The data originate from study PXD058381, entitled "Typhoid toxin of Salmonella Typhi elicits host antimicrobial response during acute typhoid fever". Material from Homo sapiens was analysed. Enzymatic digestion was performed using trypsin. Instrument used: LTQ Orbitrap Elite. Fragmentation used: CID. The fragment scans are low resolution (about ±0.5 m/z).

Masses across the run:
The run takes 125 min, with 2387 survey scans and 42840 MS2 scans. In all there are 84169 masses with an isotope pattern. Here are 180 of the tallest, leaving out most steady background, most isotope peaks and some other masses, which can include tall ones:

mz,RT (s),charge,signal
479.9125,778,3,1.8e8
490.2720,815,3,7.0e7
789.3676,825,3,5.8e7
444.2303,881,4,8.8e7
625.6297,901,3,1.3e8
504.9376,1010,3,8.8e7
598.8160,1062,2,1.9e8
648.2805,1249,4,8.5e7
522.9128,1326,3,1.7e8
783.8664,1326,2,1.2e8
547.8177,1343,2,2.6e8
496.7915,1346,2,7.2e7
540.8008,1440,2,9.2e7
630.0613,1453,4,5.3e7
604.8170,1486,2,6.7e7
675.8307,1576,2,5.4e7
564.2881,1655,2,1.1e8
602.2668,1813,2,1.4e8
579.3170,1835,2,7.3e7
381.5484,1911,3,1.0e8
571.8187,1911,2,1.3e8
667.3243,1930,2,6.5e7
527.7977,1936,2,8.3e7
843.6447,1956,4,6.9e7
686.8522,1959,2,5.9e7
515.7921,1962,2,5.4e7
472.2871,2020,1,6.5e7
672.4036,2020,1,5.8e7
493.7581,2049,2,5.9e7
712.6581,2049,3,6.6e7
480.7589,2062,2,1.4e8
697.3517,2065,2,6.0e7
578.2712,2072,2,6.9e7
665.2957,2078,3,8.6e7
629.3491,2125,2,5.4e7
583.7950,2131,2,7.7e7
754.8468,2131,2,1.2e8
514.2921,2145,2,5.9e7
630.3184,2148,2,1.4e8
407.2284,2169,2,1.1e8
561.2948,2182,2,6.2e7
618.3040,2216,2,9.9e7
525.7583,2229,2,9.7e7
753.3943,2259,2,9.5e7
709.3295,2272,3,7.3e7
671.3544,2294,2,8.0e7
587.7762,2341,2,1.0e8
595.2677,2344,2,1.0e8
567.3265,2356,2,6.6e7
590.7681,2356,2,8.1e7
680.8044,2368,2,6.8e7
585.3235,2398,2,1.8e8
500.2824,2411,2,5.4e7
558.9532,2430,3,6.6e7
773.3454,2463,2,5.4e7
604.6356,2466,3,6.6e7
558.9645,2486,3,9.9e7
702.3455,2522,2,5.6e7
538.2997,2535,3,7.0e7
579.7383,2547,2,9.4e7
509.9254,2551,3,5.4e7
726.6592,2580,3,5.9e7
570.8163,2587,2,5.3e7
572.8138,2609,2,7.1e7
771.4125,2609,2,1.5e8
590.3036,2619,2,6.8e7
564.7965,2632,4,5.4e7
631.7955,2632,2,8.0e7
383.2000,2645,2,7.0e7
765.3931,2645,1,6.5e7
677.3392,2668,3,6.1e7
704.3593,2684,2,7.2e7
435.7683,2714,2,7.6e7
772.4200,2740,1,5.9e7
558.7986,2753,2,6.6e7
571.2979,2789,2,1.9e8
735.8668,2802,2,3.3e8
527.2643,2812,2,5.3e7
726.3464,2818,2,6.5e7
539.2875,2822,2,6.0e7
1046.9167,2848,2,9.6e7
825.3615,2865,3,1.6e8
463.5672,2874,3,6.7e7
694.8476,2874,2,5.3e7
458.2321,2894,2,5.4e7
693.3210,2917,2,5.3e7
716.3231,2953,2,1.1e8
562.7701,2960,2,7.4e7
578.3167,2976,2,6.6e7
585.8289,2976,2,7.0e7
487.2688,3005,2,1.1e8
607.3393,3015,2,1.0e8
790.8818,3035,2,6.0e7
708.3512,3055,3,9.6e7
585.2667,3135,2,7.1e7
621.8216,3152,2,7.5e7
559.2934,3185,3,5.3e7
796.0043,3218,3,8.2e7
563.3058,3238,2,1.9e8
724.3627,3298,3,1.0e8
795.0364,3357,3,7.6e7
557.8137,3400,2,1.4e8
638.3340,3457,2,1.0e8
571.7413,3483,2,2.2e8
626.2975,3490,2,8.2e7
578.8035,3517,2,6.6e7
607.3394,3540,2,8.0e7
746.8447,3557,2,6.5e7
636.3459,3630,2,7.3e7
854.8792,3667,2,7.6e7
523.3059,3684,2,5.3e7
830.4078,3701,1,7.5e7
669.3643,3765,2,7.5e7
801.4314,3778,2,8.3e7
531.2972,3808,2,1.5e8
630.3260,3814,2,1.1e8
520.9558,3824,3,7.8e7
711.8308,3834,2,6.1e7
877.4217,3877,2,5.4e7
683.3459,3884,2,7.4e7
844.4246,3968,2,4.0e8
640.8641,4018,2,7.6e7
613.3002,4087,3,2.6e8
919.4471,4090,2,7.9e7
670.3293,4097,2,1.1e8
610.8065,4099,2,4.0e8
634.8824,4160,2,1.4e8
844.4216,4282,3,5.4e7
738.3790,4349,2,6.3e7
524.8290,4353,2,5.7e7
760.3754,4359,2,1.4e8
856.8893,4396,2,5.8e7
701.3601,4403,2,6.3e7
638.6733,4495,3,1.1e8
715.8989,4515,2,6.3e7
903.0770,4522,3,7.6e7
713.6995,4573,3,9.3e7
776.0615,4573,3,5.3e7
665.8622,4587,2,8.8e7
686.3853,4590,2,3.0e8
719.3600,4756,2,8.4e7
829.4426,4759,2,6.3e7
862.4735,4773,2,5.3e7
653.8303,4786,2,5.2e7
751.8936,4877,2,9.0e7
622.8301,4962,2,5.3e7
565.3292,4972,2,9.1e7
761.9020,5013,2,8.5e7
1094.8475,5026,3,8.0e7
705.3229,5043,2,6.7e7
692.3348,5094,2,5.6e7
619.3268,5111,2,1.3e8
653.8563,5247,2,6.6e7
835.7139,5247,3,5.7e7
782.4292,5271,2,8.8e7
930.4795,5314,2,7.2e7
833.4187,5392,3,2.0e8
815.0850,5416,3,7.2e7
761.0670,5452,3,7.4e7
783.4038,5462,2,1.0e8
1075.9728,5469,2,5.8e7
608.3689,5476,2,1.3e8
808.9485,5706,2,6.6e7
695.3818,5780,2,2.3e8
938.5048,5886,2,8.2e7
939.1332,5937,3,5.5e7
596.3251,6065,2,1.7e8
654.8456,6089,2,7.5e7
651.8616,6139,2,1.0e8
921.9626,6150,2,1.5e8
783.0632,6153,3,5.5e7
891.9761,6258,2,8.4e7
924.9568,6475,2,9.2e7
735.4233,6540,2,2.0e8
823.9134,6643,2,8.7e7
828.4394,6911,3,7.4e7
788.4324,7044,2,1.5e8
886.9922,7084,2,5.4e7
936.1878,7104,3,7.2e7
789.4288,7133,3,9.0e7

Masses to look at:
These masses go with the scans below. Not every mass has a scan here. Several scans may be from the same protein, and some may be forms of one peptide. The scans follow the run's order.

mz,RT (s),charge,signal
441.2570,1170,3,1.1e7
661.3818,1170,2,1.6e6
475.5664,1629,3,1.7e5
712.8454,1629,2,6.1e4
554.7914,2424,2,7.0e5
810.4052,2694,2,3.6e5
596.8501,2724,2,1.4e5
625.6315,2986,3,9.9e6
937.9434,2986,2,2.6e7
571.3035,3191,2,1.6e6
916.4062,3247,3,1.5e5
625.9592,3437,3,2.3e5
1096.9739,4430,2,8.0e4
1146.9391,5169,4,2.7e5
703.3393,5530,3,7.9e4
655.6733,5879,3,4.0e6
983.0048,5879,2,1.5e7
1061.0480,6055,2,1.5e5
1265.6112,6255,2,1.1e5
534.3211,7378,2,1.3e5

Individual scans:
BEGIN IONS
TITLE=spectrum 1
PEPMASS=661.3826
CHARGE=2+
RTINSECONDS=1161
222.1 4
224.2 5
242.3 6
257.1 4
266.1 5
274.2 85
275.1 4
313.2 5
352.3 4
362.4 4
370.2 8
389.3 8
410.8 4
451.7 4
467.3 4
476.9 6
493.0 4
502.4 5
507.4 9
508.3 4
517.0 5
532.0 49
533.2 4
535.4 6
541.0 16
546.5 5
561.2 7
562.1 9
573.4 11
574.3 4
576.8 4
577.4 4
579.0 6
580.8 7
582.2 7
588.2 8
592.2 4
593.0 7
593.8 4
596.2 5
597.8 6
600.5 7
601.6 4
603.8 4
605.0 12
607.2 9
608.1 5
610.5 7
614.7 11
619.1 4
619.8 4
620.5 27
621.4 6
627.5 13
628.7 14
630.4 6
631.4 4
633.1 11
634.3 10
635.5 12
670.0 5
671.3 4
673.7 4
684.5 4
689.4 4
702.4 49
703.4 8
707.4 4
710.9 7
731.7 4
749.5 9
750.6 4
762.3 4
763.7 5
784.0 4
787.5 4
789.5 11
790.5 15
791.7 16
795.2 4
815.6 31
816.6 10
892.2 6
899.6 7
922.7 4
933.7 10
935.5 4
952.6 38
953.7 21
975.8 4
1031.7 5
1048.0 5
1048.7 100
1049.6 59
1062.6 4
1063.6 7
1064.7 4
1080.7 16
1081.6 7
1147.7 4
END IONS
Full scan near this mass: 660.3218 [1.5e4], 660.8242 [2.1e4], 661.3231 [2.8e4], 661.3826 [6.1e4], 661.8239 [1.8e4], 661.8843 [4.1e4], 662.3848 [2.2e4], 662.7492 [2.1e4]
Possible sequences:
- LKQHIEAIDVR, probability 99%
From: Apolipoprotein B-100 (APOB, P04114)
Peak annotations: b2-H2O = 224.2 | b2 = 242.3 | y2 = 274.2 | b3-H2O = 352.3 | b3 = 370.2 | y3 = 389.3 | y4 = 502.4 | b4 = 507.4 | b4+i = 508.3 | y9-H2O^2 = 532.0 | y9^2 = 541.0 | y5 = 573.4 | y5+i = 574.3 | y10^2 = 605.0 | b5 = 620.5 | b5+i = 621.4 | y6-H2O = 684.5 | y6 = 702.4 | y6+i = 703.4 | b6 = 749.5 | b6+i = 750.6 | y7 = 815.6 | y7+i = 816.6 | b8 = 933.7 | y8 = 952.6 | y8+i = 953.7 | b9-NH3 = 1031.7 | b9 = 1048.7 | b9+i = 1049.6 | y9-H2O = 1062.6 | y9-NH3 = 1063.6 | y9-NH3+i = 1064.7 | y9 = 1080.7 | y9+i = 1081.6 | b10 = 1147.7

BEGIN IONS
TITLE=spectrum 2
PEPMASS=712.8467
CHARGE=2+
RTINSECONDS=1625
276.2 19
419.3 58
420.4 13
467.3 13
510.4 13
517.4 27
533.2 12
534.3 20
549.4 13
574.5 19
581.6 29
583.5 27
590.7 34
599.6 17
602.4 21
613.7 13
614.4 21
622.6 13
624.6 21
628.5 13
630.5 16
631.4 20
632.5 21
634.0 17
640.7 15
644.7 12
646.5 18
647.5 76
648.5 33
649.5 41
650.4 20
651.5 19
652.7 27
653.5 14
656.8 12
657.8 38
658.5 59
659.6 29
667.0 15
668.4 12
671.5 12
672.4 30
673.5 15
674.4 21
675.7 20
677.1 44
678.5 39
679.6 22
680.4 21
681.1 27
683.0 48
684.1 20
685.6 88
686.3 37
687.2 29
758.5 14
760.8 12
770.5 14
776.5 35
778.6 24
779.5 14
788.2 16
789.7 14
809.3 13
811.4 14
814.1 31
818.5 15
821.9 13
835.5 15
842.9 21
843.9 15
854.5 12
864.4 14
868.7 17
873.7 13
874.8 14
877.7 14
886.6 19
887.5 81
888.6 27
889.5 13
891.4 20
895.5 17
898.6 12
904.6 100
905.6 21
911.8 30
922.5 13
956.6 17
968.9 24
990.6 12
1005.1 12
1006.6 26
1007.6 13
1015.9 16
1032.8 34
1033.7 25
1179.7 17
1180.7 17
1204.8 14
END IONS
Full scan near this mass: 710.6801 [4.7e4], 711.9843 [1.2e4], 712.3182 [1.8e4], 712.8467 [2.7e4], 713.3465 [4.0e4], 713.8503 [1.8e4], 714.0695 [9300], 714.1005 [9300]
Possible sequences:
- MNFKQELN(deam)GNTK, probability 95%
From: Apolipoprotein B-100 (APOB, P04114)
Peak annotations: y4 = 419.3 | y4+i = 420.4 | y5 = 534.3 | y10^2 = 590.7 | b5-H2O = 631.4 | b5-NH3 = 632.5 | y6 = 647.5 | y6+i = 648.5 | b5 = 649.5 | b5+i = 650.4 | y7 = 776.5 | y8 = 904.6 | y8+i = 905.6 | b8 = 1006.6 | b8+i = 1007.6 | y9 = 1032.8 | y9+i = 1033.7 | y10 = 1179.7

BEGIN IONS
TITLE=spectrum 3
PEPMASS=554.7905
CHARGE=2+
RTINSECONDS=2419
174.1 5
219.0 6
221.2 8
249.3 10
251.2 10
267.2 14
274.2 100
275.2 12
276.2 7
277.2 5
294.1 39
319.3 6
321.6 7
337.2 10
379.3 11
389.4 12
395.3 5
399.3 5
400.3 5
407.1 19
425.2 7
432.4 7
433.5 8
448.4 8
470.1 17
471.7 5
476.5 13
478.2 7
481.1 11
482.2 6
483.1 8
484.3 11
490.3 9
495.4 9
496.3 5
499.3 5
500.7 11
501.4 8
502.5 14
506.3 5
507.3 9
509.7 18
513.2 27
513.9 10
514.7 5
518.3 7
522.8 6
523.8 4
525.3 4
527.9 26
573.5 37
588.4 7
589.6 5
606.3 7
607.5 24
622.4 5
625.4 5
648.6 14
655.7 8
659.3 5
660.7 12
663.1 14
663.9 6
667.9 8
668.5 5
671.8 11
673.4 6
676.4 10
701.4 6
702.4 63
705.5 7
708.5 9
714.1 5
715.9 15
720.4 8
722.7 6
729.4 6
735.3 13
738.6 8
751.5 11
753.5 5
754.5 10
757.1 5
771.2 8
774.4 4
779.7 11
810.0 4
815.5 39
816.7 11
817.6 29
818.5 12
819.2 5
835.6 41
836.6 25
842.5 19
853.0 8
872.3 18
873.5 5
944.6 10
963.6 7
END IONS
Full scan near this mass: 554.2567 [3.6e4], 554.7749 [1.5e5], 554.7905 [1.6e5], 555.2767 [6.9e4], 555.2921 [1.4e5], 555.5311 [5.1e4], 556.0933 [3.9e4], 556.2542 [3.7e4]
Compared with scan 1, this peptide measures about 213.18 Da lighter. The peaks in common include scan 1's y2, y4, y5, y6 and y7. Shifted by that mass: scan 1's b4 to 294.1 (b2 here), b5 to 407.1 (b3 here), b8 to 720.4 (b6 here), b9 to 835.6 (b7 here).
Possible sequences:
- (fo)-QHIEAIDVR, probability 85%
From: Apolipoprotein B-100 (APOB, P04114)
Peak annotations: y2 = 274.2 | b2 = 294.1 | a3 = 379.3 | y3 or b3-H2O = 389.4 | b3 = 407.1 | y4 = 502.5 | b4-H2O = 518.3 | y5 = 573.5 | b5 = 607.5 | y6 = 702.4 | b6 = 720.4 | y7 = 815.5 | y7+i = 816.7 | b7 = 835.6 | b7+i = 836.6

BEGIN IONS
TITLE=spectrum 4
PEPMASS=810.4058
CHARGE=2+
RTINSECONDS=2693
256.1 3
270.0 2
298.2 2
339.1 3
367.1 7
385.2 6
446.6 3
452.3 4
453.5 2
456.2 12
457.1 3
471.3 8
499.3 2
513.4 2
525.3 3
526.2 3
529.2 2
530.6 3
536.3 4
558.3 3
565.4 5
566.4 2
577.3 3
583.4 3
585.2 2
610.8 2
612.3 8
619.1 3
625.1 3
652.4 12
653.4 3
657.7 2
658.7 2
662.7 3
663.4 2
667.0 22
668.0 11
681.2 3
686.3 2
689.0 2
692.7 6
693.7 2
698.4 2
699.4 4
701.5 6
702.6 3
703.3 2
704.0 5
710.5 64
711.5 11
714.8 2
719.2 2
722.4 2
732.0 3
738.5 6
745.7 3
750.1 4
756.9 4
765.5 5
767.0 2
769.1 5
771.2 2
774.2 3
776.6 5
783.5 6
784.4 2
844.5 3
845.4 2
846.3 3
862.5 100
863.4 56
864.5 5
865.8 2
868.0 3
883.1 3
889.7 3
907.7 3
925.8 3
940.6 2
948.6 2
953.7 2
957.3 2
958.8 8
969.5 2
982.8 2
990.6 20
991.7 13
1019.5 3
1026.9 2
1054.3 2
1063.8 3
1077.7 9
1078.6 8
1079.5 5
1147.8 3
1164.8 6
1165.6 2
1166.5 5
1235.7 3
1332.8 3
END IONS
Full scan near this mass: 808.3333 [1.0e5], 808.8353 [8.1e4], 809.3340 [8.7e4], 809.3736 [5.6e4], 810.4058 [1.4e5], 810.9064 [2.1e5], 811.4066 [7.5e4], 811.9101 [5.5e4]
Possible sequences:
- (fo)-GDSPASSKPISINYR, probability 90%
From: Fibronectin (FN1, P02751)
Peak annotations: b3-H2O = 270.0 | b4-H2O = 367.1 | b4 = 385.2 | y3 = 452.3 | b5 = 456.2 | b5+i = 457.1 | b6-H2O = 525.3 | y4 = 565.4 | y4+i = 566.4 | b7-H2O = 612.3 | y5 = 652.4 | y5+i = 653.4 | y12^2 = 667.0 | y13^2 = 710.5 | y6 = 765.5 | y7-H2O = 844.5 | y7 = 862.5 | y7+i = 863.4 | y8 = 990.6 | y8+i = 991.7 | y9 = 1077.7 | y11 = 1235.7 | y12 = 1332.8

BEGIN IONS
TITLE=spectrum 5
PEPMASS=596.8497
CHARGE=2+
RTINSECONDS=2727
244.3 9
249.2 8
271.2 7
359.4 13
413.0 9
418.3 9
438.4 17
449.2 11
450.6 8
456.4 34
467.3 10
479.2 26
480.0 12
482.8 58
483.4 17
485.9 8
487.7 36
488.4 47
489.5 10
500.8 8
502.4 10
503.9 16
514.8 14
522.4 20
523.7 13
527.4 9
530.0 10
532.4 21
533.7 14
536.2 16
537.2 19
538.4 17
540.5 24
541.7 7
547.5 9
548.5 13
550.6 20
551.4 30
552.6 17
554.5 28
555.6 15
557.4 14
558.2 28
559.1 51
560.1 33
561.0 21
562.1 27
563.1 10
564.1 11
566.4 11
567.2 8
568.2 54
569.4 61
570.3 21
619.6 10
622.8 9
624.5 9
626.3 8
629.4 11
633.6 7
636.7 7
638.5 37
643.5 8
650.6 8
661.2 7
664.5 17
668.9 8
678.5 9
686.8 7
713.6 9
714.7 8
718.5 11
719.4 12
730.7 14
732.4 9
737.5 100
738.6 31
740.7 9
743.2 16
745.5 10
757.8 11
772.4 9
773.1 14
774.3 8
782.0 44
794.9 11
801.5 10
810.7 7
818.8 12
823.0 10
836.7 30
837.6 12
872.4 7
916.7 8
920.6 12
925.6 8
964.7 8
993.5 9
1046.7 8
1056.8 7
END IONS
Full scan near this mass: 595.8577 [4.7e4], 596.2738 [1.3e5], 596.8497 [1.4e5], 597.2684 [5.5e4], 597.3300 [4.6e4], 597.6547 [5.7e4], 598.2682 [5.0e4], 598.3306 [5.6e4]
Possible sequences:
- LDKVVSGFSLK, probability 99%
From: Coagulation factor XI (F11, P03951)
Peak annotations: b4-H2O = 438.4 | b4 = 456.4 | y9^2 = 482.8 | y10^2 = 540.5 | y5 = 551.4 | b6-H2O = 624.5 | y6 = 638.5 | y7 = 737.5 | y7+i = 738.6 | y8 = 836.7 | y8+i = 837.6 | y9 = 964.7 | b10 = 1046.7

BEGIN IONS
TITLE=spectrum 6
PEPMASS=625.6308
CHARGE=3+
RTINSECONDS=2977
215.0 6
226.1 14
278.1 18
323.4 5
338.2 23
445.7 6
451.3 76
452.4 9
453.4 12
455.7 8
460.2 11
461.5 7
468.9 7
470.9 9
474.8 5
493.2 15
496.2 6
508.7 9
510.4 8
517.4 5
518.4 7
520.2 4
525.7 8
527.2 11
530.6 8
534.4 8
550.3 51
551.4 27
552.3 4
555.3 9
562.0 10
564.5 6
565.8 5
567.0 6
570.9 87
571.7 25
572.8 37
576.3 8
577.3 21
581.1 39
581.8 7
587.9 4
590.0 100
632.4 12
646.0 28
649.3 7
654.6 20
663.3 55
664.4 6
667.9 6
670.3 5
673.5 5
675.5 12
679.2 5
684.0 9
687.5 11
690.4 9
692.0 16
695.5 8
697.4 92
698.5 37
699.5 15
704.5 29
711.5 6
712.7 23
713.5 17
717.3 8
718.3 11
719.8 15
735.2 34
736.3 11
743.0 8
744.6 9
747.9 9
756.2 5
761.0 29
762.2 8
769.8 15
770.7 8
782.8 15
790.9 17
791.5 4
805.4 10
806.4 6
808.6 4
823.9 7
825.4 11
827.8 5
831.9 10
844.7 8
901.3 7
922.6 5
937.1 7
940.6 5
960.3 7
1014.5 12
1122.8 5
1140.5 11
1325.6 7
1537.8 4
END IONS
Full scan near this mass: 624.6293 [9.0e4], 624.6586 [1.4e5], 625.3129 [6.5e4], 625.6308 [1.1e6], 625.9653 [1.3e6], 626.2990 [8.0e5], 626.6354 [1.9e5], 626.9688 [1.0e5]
Possible sequences:
- YNSQNQSNNQFVLYR, probability 99%
From: Kininogen-1 (KNG1, P01042)
Peak annotations: y3^2 = 226.1 | b2 = 278.1 | y2 = 338.2 | y3 = 451.3 | y3+i = 452.4 | b8^2 = 468.9 | b4 = 493.2 | b9^2 = 525.7 | y8^2 = 527.2 | y4 = 550.3 | y9^2 = 570.9 | b10^2 = 590.0 | b11^2 = 663.3 | y11^2 = 692.0 | y5 = 697.4 | y5+i = 698.5 | b12^2 = 712.7 | b6-H2O = 717.3 | b6-NH3 = 718.3 | b6 = 735.2 | b6+i = 736.3 | b13^2 = 769.8 | y6 = 825.4 | y9 = 1140.5 | b11 = 1325.6 | b13 = 1537.8

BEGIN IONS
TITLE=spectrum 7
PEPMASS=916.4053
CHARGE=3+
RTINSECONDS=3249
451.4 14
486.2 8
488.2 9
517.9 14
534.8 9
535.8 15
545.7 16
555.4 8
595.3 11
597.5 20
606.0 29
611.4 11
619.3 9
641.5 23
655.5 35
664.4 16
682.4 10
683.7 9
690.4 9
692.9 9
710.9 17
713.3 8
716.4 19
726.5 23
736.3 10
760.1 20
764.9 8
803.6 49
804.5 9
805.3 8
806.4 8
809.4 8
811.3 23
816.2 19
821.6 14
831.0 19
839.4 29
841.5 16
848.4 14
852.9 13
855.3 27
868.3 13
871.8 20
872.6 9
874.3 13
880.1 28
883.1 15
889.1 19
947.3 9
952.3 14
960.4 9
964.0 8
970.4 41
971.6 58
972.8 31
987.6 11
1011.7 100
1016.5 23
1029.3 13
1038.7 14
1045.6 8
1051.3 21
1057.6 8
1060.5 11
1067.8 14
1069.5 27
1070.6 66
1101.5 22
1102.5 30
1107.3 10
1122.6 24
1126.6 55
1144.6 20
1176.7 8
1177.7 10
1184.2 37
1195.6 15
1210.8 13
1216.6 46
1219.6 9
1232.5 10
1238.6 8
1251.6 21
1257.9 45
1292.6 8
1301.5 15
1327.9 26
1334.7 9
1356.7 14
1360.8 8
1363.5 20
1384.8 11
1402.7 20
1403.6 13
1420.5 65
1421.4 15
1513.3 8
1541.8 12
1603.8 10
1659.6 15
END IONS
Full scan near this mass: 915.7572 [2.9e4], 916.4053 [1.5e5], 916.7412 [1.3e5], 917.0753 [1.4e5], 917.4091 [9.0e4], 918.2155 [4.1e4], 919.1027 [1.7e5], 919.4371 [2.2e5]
Possible sequences:
- KGISTSAASPAVGTVGM(ox)DMDEDDDFSK, probability 85%
- KGISTSAASPAVGTVGMDM(ox)DEDDDFSK, probability 10%
From: Apolipoprotein B-100 (APOB, P04114)
Peak annotations for the first candidate: y5 = 611.4 | b15-H2O^2 = 655.5 | b15^2 = 664.4 | b16^2 = 692.9 | b8 = 716.4 | y6 = 726.5 | b9 = 803.6 | b9+i = 804.5 | y15^2 = 839.4 | y7 = 855.3 | y16^2 = 889.1 | b20^2 = 947.3 | y8 = 970.4 | b11 = 971.6 | b21^2 = 1011.7 | y19^2 = 1016.5 | b12 = 1070.6 | y9 = 1101.5 | b23^2 = 1126.6 | b24^2 = 1184.2 | y10 = 1216.6 | b25^2 = 1257.9 | b26^2 or y26-H2O^2 = 1301.5 | b15 = 1327.9 | y11 = 1363.5 | b16 = 1384.8 | y12 = 1420.5 | y12+i = 1421.4

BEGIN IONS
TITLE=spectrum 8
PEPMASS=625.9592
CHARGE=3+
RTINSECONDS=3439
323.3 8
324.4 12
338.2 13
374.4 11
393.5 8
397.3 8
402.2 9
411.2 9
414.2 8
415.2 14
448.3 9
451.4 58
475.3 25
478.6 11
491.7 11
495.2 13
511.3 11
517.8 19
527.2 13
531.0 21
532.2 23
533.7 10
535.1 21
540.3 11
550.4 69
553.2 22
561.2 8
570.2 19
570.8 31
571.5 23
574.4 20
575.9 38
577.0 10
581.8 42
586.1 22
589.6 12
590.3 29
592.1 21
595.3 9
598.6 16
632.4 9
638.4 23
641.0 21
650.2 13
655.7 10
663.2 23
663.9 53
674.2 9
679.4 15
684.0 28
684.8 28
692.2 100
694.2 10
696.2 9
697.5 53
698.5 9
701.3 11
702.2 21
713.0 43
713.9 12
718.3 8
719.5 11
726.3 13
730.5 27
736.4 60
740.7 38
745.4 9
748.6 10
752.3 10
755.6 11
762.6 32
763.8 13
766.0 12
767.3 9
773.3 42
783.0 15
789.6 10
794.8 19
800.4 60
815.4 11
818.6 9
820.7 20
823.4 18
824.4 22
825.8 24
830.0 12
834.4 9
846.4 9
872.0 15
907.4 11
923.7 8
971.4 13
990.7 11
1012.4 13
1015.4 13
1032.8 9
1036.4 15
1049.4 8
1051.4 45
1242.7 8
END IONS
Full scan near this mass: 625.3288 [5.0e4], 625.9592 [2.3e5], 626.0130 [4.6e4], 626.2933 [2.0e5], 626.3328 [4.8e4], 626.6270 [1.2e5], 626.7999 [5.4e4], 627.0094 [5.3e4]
Possible sequences:
- YNSQNQ(deam)SNNQFVLYR, probability 45%
- YNSQN(deam)QSNNQFVLYR, probability 40%
- YN(deam)SQNQSNNQFVLYR, probability 10%
From: Kininogen-1 (KNG1, P01042)
Peak annotations for the first candidate: y2 = 338.2 | y3 = 451.4 | b4-H2O = 475.3 | y8^2 = 527.2 | y4 = 550.4 | y9^2 = 570.8 | b10^2 or b5-NH3 = 590.3 | b11^2 = 663.9 | y11^2 = 692.2 | y5 = 697.5 | y5+i = 698.5 | b6-H2O = 718.3 | b6 = 736.4 | y13^2 = 800.4 | b7 = 823.4 | b9 = 1051.4

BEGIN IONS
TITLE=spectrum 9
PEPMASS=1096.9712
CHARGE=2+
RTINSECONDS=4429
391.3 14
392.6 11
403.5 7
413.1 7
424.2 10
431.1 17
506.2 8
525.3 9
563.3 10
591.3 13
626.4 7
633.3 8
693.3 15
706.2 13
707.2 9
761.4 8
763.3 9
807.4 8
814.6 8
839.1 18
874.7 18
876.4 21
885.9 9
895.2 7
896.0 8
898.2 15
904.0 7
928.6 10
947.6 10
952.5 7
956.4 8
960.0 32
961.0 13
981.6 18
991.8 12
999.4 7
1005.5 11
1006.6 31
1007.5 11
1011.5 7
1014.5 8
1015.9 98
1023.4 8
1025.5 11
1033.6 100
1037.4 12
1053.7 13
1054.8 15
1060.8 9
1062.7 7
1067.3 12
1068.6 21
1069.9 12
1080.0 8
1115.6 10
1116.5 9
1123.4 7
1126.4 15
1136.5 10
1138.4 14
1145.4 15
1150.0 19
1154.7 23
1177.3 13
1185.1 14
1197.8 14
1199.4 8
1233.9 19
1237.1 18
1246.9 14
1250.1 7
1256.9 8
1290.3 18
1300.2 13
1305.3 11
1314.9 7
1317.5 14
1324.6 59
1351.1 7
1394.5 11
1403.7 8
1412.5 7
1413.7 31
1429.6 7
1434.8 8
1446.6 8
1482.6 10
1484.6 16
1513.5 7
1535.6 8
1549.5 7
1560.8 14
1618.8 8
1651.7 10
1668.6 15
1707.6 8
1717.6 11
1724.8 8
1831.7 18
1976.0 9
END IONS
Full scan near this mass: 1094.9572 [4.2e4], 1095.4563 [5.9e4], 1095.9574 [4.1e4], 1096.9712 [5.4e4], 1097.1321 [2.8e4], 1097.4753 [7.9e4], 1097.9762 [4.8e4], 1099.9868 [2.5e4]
Possible sequences:
- (fo)-TQFNNNEYSQDLDAYNTK, probability 85%
From: Apolipoprotein B-100 (APOB, P04114)
Peak annotations: y4 = 525.3 | b5 = 633.3 | y6-H2O = 693.3 | y7-NH3 = 807.4 | b7 = 876.4 | y15^2 = 895.2 | a8 = 1011.5 | b9 = 1126.4 | y10-H2O = 1136.5 | y10 = 1154.7 | y11 = 1317.5 | y12-NH3 = 1429.6 | y12 = 1446.6 | b12 = 1482.6 | y13 = 1560.8 | b14-NH3 = 1651.7 | b14 = 1668.6 | b15 = 1831.7

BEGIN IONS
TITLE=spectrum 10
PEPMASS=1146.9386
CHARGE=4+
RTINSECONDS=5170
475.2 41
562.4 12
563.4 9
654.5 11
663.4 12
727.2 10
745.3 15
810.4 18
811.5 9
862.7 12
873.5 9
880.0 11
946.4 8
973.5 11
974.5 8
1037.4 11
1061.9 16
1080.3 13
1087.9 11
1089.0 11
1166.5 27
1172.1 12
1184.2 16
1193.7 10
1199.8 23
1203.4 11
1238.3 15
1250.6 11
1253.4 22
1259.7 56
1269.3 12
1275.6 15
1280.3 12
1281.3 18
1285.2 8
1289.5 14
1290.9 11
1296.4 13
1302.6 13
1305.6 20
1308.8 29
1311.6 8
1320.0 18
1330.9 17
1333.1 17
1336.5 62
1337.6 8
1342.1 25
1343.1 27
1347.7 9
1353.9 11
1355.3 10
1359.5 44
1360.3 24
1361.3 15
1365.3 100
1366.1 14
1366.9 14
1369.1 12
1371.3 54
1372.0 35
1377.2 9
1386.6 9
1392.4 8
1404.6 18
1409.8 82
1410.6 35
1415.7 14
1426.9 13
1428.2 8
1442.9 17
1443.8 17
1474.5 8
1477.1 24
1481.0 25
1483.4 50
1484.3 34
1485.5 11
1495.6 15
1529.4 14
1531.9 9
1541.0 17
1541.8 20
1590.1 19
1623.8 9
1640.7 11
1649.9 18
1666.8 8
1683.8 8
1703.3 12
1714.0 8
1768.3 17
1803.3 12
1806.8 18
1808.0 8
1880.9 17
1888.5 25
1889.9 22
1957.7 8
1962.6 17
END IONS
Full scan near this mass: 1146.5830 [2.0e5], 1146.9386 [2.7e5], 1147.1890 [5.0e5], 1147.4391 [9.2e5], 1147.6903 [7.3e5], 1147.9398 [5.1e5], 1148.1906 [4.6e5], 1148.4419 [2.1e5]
Possible sequences:
- (pyro)-QSGSEC(cam)IC(cam)MSPEEDC(cam)SHHSEDLC(cam)VFDTDSNDYFTSPAC(cam)K, probability 90%
From: Complement component C6 (C6, P13671)
Peak annotations: y4 = 475.2 | y5 = 562.4 | y6 = 663.4 | b7-H2O = 727.2 | b7 = 745.3 | y7 = 810.4 | y7+i = 811.5 | y8 = 973.5 | y8+i = 974.5 | b11-NH3 = 1203.4 | b22^2 = 1280.3 | y11 = 1289.5 | b34^3 = 1342.1 | b35^3 = 1371.3 | y34^3 = 1372.0 | y12-H2O = 1386.6 | y12 = 1404.6 | b24^2 = 1409.8 | b25^2 = 1483.4 | b26^2 = 1541.0 | b31^2 = 1806.8 | b32^2 = 1888.5

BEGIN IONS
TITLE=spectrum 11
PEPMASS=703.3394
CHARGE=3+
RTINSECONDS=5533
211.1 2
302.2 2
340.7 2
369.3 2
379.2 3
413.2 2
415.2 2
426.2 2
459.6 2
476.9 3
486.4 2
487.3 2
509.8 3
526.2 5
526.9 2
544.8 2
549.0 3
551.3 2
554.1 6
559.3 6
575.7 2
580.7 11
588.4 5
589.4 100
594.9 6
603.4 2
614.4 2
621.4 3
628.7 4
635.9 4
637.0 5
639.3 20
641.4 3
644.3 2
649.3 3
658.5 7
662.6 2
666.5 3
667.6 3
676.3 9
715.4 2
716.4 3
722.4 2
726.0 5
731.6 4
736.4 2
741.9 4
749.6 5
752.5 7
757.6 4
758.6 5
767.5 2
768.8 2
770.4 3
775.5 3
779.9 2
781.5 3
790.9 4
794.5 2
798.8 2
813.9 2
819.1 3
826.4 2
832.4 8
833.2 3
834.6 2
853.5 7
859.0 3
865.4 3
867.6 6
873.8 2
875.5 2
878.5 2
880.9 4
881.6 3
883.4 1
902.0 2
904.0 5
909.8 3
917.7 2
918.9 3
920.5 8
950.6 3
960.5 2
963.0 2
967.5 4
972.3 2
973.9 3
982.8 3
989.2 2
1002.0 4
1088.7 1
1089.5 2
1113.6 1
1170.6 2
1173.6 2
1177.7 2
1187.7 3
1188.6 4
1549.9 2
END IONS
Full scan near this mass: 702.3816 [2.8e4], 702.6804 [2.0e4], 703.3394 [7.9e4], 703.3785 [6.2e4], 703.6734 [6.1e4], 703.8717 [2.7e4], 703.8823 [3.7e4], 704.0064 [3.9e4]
Possible sequences:
- LGQSLDC(cam)N(deam)AEVYVVPWEK, probability 80%
- LGQ(deam)SLDC(cam)NAEVYVVPWEK, probability 5%
From: Kininogen-1 (KNG1, P01042)
Peak annotations for the first candidate: y4 = 559.3 | b11^2 = 594.9 | b6 = 614.4 | y5-NH3 = 641.4 | y5 = 658.5 | b12^2 = 676.3 | b13^2 = 726.0 | y6 = 757.6 | b14^2 = 775.5 | y7 = 920.5 | b9 = 960.5 | b10 = 1089.5 | b11 = 1188.6

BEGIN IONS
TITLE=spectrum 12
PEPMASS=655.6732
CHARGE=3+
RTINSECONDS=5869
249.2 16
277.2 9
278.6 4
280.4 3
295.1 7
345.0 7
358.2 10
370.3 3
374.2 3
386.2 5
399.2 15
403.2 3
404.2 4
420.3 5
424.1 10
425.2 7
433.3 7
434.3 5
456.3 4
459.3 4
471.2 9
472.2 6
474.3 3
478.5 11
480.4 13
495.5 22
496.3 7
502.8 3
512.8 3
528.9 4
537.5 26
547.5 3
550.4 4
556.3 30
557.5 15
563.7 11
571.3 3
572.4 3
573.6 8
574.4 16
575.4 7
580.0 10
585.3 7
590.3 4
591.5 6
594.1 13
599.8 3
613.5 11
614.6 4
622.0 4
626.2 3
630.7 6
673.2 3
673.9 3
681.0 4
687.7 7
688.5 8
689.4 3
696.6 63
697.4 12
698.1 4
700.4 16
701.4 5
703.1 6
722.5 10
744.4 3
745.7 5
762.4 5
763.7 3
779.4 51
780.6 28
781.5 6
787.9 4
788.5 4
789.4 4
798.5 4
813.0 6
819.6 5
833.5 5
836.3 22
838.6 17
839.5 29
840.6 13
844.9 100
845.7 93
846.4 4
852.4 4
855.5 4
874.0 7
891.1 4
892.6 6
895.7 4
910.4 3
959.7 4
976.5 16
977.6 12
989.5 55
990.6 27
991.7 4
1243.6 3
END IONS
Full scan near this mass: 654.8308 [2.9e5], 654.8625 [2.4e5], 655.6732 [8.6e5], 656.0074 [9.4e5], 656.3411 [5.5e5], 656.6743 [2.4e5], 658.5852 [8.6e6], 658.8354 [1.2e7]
Possible sequences:
- IYPTVNC(cam)QPLGMISLMK, probability 99%
From: Kininogen-1 (KNG1, P01042)
Peak annotations: a2 = 249.2 | b2 = 277.2 | y4 = 478.5 | y9^2 = 495.5 | b9^2 = 537.5 | b5-H2O = 556.3 | b5 = 574.4 | b5+i = 575.4 | y5 = 591.5 | b10^2 = 594.1 | b11-H2O^2 = 613.5 | y12^2 = 696.6 | y6 = 722.5 | y7 = 779.4 | y7+i = 780.6 | y15^2 or b15^2 = 844.9 | y8 = 892.6 | b8 = 976.5 | b8+i = 977.6 | y9 = 989.5 | y9+i = 990.6 | b11 = 1243.6

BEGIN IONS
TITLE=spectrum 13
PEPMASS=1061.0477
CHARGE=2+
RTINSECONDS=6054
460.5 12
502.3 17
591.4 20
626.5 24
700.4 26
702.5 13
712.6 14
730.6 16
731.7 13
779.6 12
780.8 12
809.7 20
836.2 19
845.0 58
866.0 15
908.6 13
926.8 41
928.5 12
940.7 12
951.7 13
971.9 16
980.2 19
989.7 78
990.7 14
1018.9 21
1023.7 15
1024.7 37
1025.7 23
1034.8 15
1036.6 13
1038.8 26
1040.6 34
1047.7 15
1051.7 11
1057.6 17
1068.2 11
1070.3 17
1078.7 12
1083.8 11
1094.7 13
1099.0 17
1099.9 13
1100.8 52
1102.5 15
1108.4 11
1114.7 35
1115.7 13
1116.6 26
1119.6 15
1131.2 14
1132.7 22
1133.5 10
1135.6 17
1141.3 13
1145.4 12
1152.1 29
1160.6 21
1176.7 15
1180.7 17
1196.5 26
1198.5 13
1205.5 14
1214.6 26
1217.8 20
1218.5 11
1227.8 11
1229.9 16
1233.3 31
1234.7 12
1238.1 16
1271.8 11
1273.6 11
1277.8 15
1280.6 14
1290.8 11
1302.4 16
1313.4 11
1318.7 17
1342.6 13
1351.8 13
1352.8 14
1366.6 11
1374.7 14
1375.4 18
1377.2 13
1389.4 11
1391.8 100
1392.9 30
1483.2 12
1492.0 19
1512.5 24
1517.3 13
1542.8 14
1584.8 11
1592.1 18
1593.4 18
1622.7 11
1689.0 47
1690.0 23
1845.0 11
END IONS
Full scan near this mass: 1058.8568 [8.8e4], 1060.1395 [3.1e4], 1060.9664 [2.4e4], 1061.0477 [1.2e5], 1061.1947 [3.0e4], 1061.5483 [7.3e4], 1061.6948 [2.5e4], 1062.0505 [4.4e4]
Possible sequences: unknown

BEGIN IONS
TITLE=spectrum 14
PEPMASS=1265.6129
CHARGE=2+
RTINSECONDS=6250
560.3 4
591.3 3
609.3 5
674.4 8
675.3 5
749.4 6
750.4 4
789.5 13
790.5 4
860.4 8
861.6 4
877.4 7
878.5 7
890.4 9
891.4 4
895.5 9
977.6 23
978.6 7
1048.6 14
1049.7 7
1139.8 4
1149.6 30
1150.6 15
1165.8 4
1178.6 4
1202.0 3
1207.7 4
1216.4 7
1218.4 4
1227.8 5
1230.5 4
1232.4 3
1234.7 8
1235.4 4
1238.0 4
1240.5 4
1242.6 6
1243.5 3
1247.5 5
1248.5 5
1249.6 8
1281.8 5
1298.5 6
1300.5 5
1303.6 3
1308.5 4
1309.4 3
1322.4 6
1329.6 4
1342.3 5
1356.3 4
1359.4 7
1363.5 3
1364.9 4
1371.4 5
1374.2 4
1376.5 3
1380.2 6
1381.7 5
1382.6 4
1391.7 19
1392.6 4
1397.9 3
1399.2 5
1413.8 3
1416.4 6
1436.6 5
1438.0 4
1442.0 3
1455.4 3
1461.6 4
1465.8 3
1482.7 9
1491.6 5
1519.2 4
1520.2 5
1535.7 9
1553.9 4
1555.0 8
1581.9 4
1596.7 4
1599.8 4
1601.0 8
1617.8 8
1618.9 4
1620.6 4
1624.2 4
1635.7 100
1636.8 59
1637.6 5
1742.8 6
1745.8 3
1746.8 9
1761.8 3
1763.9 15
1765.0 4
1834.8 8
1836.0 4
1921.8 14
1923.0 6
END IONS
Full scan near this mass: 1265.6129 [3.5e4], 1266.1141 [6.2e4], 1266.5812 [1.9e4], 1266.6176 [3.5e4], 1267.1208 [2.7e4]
Possible sequences:
- NSLFFSAQPFEITASTNN(deam)EGNLK, probability 45%
- NSLFFSAQPFEITASTN(deam)NEGNLK, probability 30%
- NSLFFSAQPFEITASTNNEGN(deam)LK, probability 20%
From: Apolipoprotein B-100 (APOB, P04114)
Peak annotations for the first candidate: y5 = 560.3 | b5-H2O = 591.3 | b5 = 609.3 | b7-H2O = 749.4 | y7 = 789.5 | y7+i = 790.5 | b8-H2O = 877.4 | y8 = 890.4 | y8+i = 891.4 | b8 = 895.5 | y9 = 977.6 | y9+i = 978.6 | y10 = 1048.6 | y10+i = 1049.7 | b10 = 1139.8 | y11 = 1149.6 | y11+i = 1150.6 | b12 = 1381.7 | b12+i = 1382.6 | y13 = 1391.7 | y13+i = 1392.6 | b13-NH3 = 1465.8 | b13 = 1482.7 | b14-H2O = 1535.7 | b14 = 1553.9 | y15-H2O = 1617.8 | y15 = 1635.7 | y15+i = 1636.8 | y16-H2O = 1745.8 | y16-NH3 = 1746.8 | y16 = 1763.9 | y16+i = 1765.0 | y17 = 1834.8 | y17+i = 1836.0 | y18 = 1921.8 | y18+i = 1923.0

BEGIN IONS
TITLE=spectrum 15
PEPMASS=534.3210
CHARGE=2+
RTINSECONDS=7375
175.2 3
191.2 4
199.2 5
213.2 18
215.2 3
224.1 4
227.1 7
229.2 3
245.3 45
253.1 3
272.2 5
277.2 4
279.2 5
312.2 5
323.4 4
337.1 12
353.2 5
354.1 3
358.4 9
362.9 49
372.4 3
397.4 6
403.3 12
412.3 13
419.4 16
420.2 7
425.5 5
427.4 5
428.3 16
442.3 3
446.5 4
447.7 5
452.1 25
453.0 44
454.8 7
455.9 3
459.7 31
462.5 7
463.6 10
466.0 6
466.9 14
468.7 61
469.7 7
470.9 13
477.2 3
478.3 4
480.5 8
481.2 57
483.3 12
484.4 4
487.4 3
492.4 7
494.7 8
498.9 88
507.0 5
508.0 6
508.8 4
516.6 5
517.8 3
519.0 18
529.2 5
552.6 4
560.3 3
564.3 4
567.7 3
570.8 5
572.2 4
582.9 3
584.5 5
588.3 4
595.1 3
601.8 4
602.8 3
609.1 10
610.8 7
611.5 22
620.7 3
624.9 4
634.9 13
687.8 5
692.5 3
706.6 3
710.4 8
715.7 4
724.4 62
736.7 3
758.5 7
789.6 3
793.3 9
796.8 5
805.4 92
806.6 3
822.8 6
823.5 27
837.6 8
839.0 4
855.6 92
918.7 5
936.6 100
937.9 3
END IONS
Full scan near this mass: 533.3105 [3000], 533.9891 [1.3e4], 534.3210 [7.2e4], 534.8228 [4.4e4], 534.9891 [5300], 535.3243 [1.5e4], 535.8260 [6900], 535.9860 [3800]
Possible sequences:
- (fo)-LAPGELTIIL, probability 80%
From: Apolipoprotein B-100 (APOB, P04114), if the peptide is right
Peak annotations: b2 = 213.2 | y2 = 245.3 | y3 = 358.4 | b5-H2O = 478.3 | b7-H2O = 692.5 | b7 = 710.4 | y7 = 758.5 | b8-H2O = 805.4 | b8-H2O+i = 806.6 | b8 = 823.5 | y8-H2O = 837.6 | y8 = 855.6 | b9-H2O = 918.7 | b9 = 936.6

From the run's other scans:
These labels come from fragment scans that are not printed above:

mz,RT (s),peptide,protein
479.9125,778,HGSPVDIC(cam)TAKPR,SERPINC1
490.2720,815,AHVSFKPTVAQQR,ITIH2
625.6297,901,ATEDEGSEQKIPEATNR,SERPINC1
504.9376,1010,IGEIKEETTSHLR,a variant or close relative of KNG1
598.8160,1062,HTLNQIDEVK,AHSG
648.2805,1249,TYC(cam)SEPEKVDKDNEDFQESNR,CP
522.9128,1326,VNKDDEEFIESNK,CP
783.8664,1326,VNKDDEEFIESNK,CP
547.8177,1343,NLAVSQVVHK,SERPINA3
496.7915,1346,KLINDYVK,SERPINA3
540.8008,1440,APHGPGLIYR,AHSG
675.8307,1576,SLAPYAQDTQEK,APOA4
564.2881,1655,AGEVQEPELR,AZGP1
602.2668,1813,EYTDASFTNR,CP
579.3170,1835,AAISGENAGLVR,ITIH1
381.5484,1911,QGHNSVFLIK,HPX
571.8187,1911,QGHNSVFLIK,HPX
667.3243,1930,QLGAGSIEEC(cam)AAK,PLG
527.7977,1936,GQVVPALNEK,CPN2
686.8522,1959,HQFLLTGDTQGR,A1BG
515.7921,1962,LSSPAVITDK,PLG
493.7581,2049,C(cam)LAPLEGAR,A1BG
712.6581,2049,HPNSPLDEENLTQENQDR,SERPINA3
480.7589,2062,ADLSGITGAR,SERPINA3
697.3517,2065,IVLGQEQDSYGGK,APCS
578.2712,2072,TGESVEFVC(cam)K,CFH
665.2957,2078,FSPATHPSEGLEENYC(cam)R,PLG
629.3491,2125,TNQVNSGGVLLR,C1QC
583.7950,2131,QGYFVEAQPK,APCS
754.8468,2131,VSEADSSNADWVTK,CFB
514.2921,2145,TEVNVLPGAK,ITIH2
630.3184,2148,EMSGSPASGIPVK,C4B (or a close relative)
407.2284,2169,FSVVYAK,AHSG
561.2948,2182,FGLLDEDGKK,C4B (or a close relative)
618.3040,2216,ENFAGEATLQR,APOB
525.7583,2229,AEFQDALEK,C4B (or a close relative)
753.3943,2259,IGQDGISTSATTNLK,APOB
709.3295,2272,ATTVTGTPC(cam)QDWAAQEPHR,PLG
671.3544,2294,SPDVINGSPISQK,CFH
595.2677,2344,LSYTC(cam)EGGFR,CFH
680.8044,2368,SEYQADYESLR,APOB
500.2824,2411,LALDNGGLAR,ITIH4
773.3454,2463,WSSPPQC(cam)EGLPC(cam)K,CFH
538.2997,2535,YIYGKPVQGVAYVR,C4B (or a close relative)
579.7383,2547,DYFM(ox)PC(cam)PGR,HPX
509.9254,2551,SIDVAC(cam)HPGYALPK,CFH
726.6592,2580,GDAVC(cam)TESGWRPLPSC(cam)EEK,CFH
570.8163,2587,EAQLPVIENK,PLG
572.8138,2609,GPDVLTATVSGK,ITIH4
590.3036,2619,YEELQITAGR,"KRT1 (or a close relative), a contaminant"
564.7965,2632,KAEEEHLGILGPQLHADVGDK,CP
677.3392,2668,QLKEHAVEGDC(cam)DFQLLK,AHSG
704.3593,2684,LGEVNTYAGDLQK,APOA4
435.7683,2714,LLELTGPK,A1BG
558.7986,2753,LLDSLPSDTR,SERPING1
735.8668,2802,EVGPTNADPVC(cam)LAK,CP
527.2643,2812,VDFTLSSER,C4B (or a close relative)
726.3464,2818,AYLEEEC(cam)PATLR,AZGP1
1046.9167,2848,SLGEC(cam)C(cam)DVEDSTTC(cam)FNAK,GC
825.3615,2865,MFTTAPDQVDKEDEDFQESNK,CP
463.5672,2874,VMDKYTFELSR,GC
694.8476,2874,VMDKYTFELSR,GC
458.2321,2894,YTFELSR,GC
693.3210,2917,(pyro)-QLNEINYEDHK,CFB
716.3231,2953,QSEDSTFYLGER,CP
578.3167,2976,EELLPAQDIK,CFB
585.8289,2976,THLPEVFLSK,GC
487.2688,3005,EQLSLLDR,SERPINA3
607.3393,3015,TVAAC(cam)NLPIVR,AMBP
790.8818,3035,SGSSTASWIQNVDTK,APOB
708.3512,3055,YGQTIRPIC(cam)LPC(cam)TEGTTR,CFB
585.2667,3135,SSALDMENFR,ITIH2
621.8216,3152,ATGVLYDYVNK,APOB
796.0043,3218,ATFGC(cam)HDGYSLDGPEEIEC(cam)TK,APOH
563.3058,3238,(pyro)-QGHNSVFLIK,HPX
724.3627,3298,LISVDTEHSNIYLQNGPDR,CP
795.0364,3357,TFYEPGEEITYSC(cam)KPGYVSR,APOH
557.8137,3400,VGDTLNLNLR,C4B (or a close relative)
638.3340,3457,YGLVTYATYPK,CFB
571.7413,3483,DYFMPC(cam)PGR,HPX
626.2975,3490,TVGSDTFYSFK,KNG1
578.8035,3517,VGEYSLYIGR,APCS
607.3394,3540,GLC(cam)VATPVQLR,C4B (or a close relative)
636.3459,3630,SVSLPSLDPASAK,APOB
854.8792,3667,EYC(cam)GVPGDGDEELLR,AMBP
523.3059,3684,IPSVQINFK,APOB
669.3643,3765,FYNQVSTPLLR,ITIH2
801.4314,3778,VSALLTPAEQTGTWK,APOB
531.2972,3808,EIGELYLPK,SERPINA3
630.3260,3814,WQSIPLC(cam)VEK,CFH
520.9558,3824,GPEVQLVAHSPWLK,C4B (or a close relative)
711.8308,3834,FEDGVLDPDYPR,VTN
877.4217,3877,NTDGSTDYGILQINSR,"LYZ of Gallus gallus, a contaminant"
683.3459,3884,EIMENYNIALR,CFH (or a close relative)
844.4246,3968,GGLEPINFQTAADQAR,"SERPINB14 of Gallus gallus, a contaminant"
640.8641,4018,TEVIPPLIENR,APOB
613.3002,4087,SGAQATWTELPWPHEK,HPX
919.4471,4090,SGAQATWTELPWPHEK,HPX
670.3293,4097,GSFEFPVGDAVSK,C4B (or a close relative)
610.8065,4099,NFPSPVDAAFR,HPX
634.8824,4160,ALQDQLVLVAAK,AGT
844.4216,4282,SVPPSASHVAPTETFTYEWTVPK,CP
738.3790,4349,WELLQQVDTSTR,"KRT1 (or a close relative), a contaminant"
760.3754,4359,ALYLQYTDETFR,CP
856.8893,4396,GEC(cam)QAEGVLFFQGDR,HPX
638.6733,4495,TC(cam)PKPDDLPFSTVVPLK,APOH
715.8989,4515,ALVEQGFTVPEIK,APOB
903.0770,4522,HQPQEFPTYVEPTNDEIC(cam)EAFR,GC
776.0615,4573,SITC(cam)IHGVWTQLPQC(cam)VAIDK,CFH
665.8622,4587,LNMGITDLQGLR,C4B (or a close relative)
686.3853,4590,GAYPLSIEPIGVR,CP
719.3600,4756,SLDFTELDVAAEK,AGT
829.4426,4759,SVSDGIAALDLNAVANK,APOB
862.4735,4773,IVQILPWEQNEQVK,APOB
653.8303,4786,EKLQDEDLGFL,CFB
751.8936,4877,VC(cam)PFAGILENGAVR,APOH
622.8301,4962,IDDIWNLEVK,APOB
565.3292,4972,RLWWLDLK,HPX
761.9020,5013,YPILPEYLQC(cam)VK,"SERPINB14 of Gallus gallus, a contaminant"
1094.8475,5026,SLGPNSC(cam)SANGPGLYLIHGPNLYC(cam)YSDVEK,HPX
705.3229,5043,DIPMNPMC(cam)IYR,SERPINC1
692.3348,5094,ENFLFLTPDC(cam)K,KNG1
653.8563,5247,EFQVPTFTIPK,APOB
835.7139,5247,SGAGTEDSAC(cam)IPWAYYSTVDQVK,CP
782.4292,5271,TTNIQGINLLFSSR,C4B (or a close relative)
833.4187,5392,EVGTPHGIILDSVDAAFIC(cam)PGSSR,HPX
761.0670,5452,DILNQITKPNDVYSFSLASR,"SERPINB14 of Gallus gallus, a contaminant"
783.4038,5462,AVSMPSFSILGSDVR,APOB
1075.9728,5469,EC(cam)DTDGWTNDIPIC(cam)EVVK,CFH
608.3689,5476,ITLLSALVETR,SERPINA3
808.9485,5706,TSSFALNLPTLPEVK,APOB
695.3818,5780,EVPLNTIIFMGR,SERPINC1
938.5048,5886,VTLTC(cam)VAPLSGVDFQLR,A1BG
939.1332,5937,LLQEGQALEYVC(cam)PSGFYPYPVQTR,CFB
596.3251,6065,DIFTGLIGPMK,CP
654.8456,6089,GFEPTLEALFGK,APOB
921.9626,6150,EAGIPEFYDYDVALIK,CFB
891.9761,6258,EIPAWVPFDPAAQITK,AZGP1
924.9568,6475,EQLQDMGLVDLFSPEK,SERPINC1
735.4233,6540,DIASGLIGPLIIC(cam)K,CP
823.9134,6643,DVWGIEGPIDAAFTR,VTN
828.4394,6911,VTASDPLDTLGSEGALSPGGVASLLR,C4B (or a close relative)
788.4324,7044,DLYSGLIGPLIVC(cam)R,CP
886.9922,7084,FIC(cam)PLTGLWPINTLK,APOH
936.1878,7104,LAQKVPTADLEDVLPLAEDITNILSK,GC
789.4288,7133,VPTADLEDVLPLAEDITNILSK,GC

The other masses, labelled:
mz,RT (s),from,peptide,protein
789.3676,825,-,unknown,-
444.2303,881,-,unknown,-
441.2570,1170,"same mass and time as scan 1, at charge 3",LKQHIEAIDVR,APOB
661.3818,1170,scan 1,LKQHIEAIDVR,APOB
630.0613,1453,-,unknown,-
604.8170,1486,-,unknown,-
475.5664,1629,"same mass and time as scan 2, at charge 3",MNFKQELN(deam)GNTK,APOB
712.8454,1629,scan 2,MNFKQELN(deam)GNTK,APOB
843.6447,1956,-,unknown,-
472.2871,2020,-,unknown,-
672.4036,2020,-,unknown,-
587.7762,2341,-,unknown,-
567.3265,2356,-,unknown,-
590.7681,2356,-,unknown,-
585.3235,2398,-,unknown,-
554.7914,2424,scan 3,(fo)-QHIEAIDVR,APOB
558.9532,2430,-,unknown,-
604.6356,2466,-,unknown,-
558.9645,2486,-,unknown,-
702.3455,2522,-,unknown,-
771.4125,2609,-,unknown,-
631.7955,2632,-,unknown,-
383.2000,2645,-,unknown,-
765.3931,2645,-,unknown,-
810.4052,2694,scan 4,(fo)-GDSPASSKPISINYR,FN1
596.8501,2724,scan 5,LDKVVSGFSLK,F11
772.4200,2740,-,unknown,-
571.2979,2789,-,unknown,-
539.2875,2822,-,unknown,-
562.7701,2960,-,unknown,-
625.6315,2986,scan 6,YNSQNQSNNQFVLYR,KNG1
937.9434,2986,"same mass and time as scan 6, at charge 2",YNSQNQSNNQFVLYR,KNG1
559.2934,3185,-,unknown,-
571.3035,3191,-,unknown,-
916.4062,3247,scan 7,KGISTSAASPAVGTVGM(ox)DMDEDDDFSK (site uncertain),APOB
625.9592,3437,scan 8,YNSQNQ(deam)SNNQFVLYR (site uncertain),KNG1
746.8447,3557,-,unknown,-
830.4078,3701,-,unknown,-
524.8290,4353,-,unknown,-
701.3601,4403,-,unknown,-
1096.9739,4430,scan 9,(fo)-TQFNNNEYSQDLDAYNTK,APOB
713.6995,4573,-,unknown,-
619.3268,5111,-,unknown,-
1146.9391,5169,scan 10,(pyro)-QSGSEC(cam)IC(cam)MSPEEDC(cam)SHHSEDLC(cam)VFDTDSNDYFTSPAC(cam)K,C6
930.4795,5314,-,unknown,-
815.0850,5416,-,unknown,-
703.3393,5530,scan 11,LGQSLDC(cam)N(deam)AEVYVVPWEK (site uncertain),KNG1
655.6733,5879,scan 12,IYPTVNC(cam)QPLGMISLMK,KNG1
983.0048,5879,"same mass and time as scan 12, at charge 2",IYPTVNC(cam)QPLGMISLMK,KNG1
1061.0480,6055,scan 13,unknown,-
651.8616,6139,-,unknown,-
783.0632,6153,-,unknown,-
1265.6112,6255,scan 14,NSLFFSAQPFEITASTNN(deam)EGNLK (site uncertain),APOB
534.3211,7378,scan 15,(fo)-LAPGELTIIL (uncertain),"APOB, if the peptide is right"

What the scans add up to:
- Scans 1, 2, 3, 7, 9 and 14: 6 peptides of Apolipoprotein B-100 (APOB, P04114). These scans cover residues 1985-2002, 2285-2295, 3035-3057, 3438-3449 and 3995-4021 of its 4563 residues. Scan 15 may belong here too.
- Scans 6, 8, 11 and 12: 3 peptides of Kininogen-1 (KNG1, P01042). These scans cover residues 44-58, 345-362 and 364-380 of its 644 residues.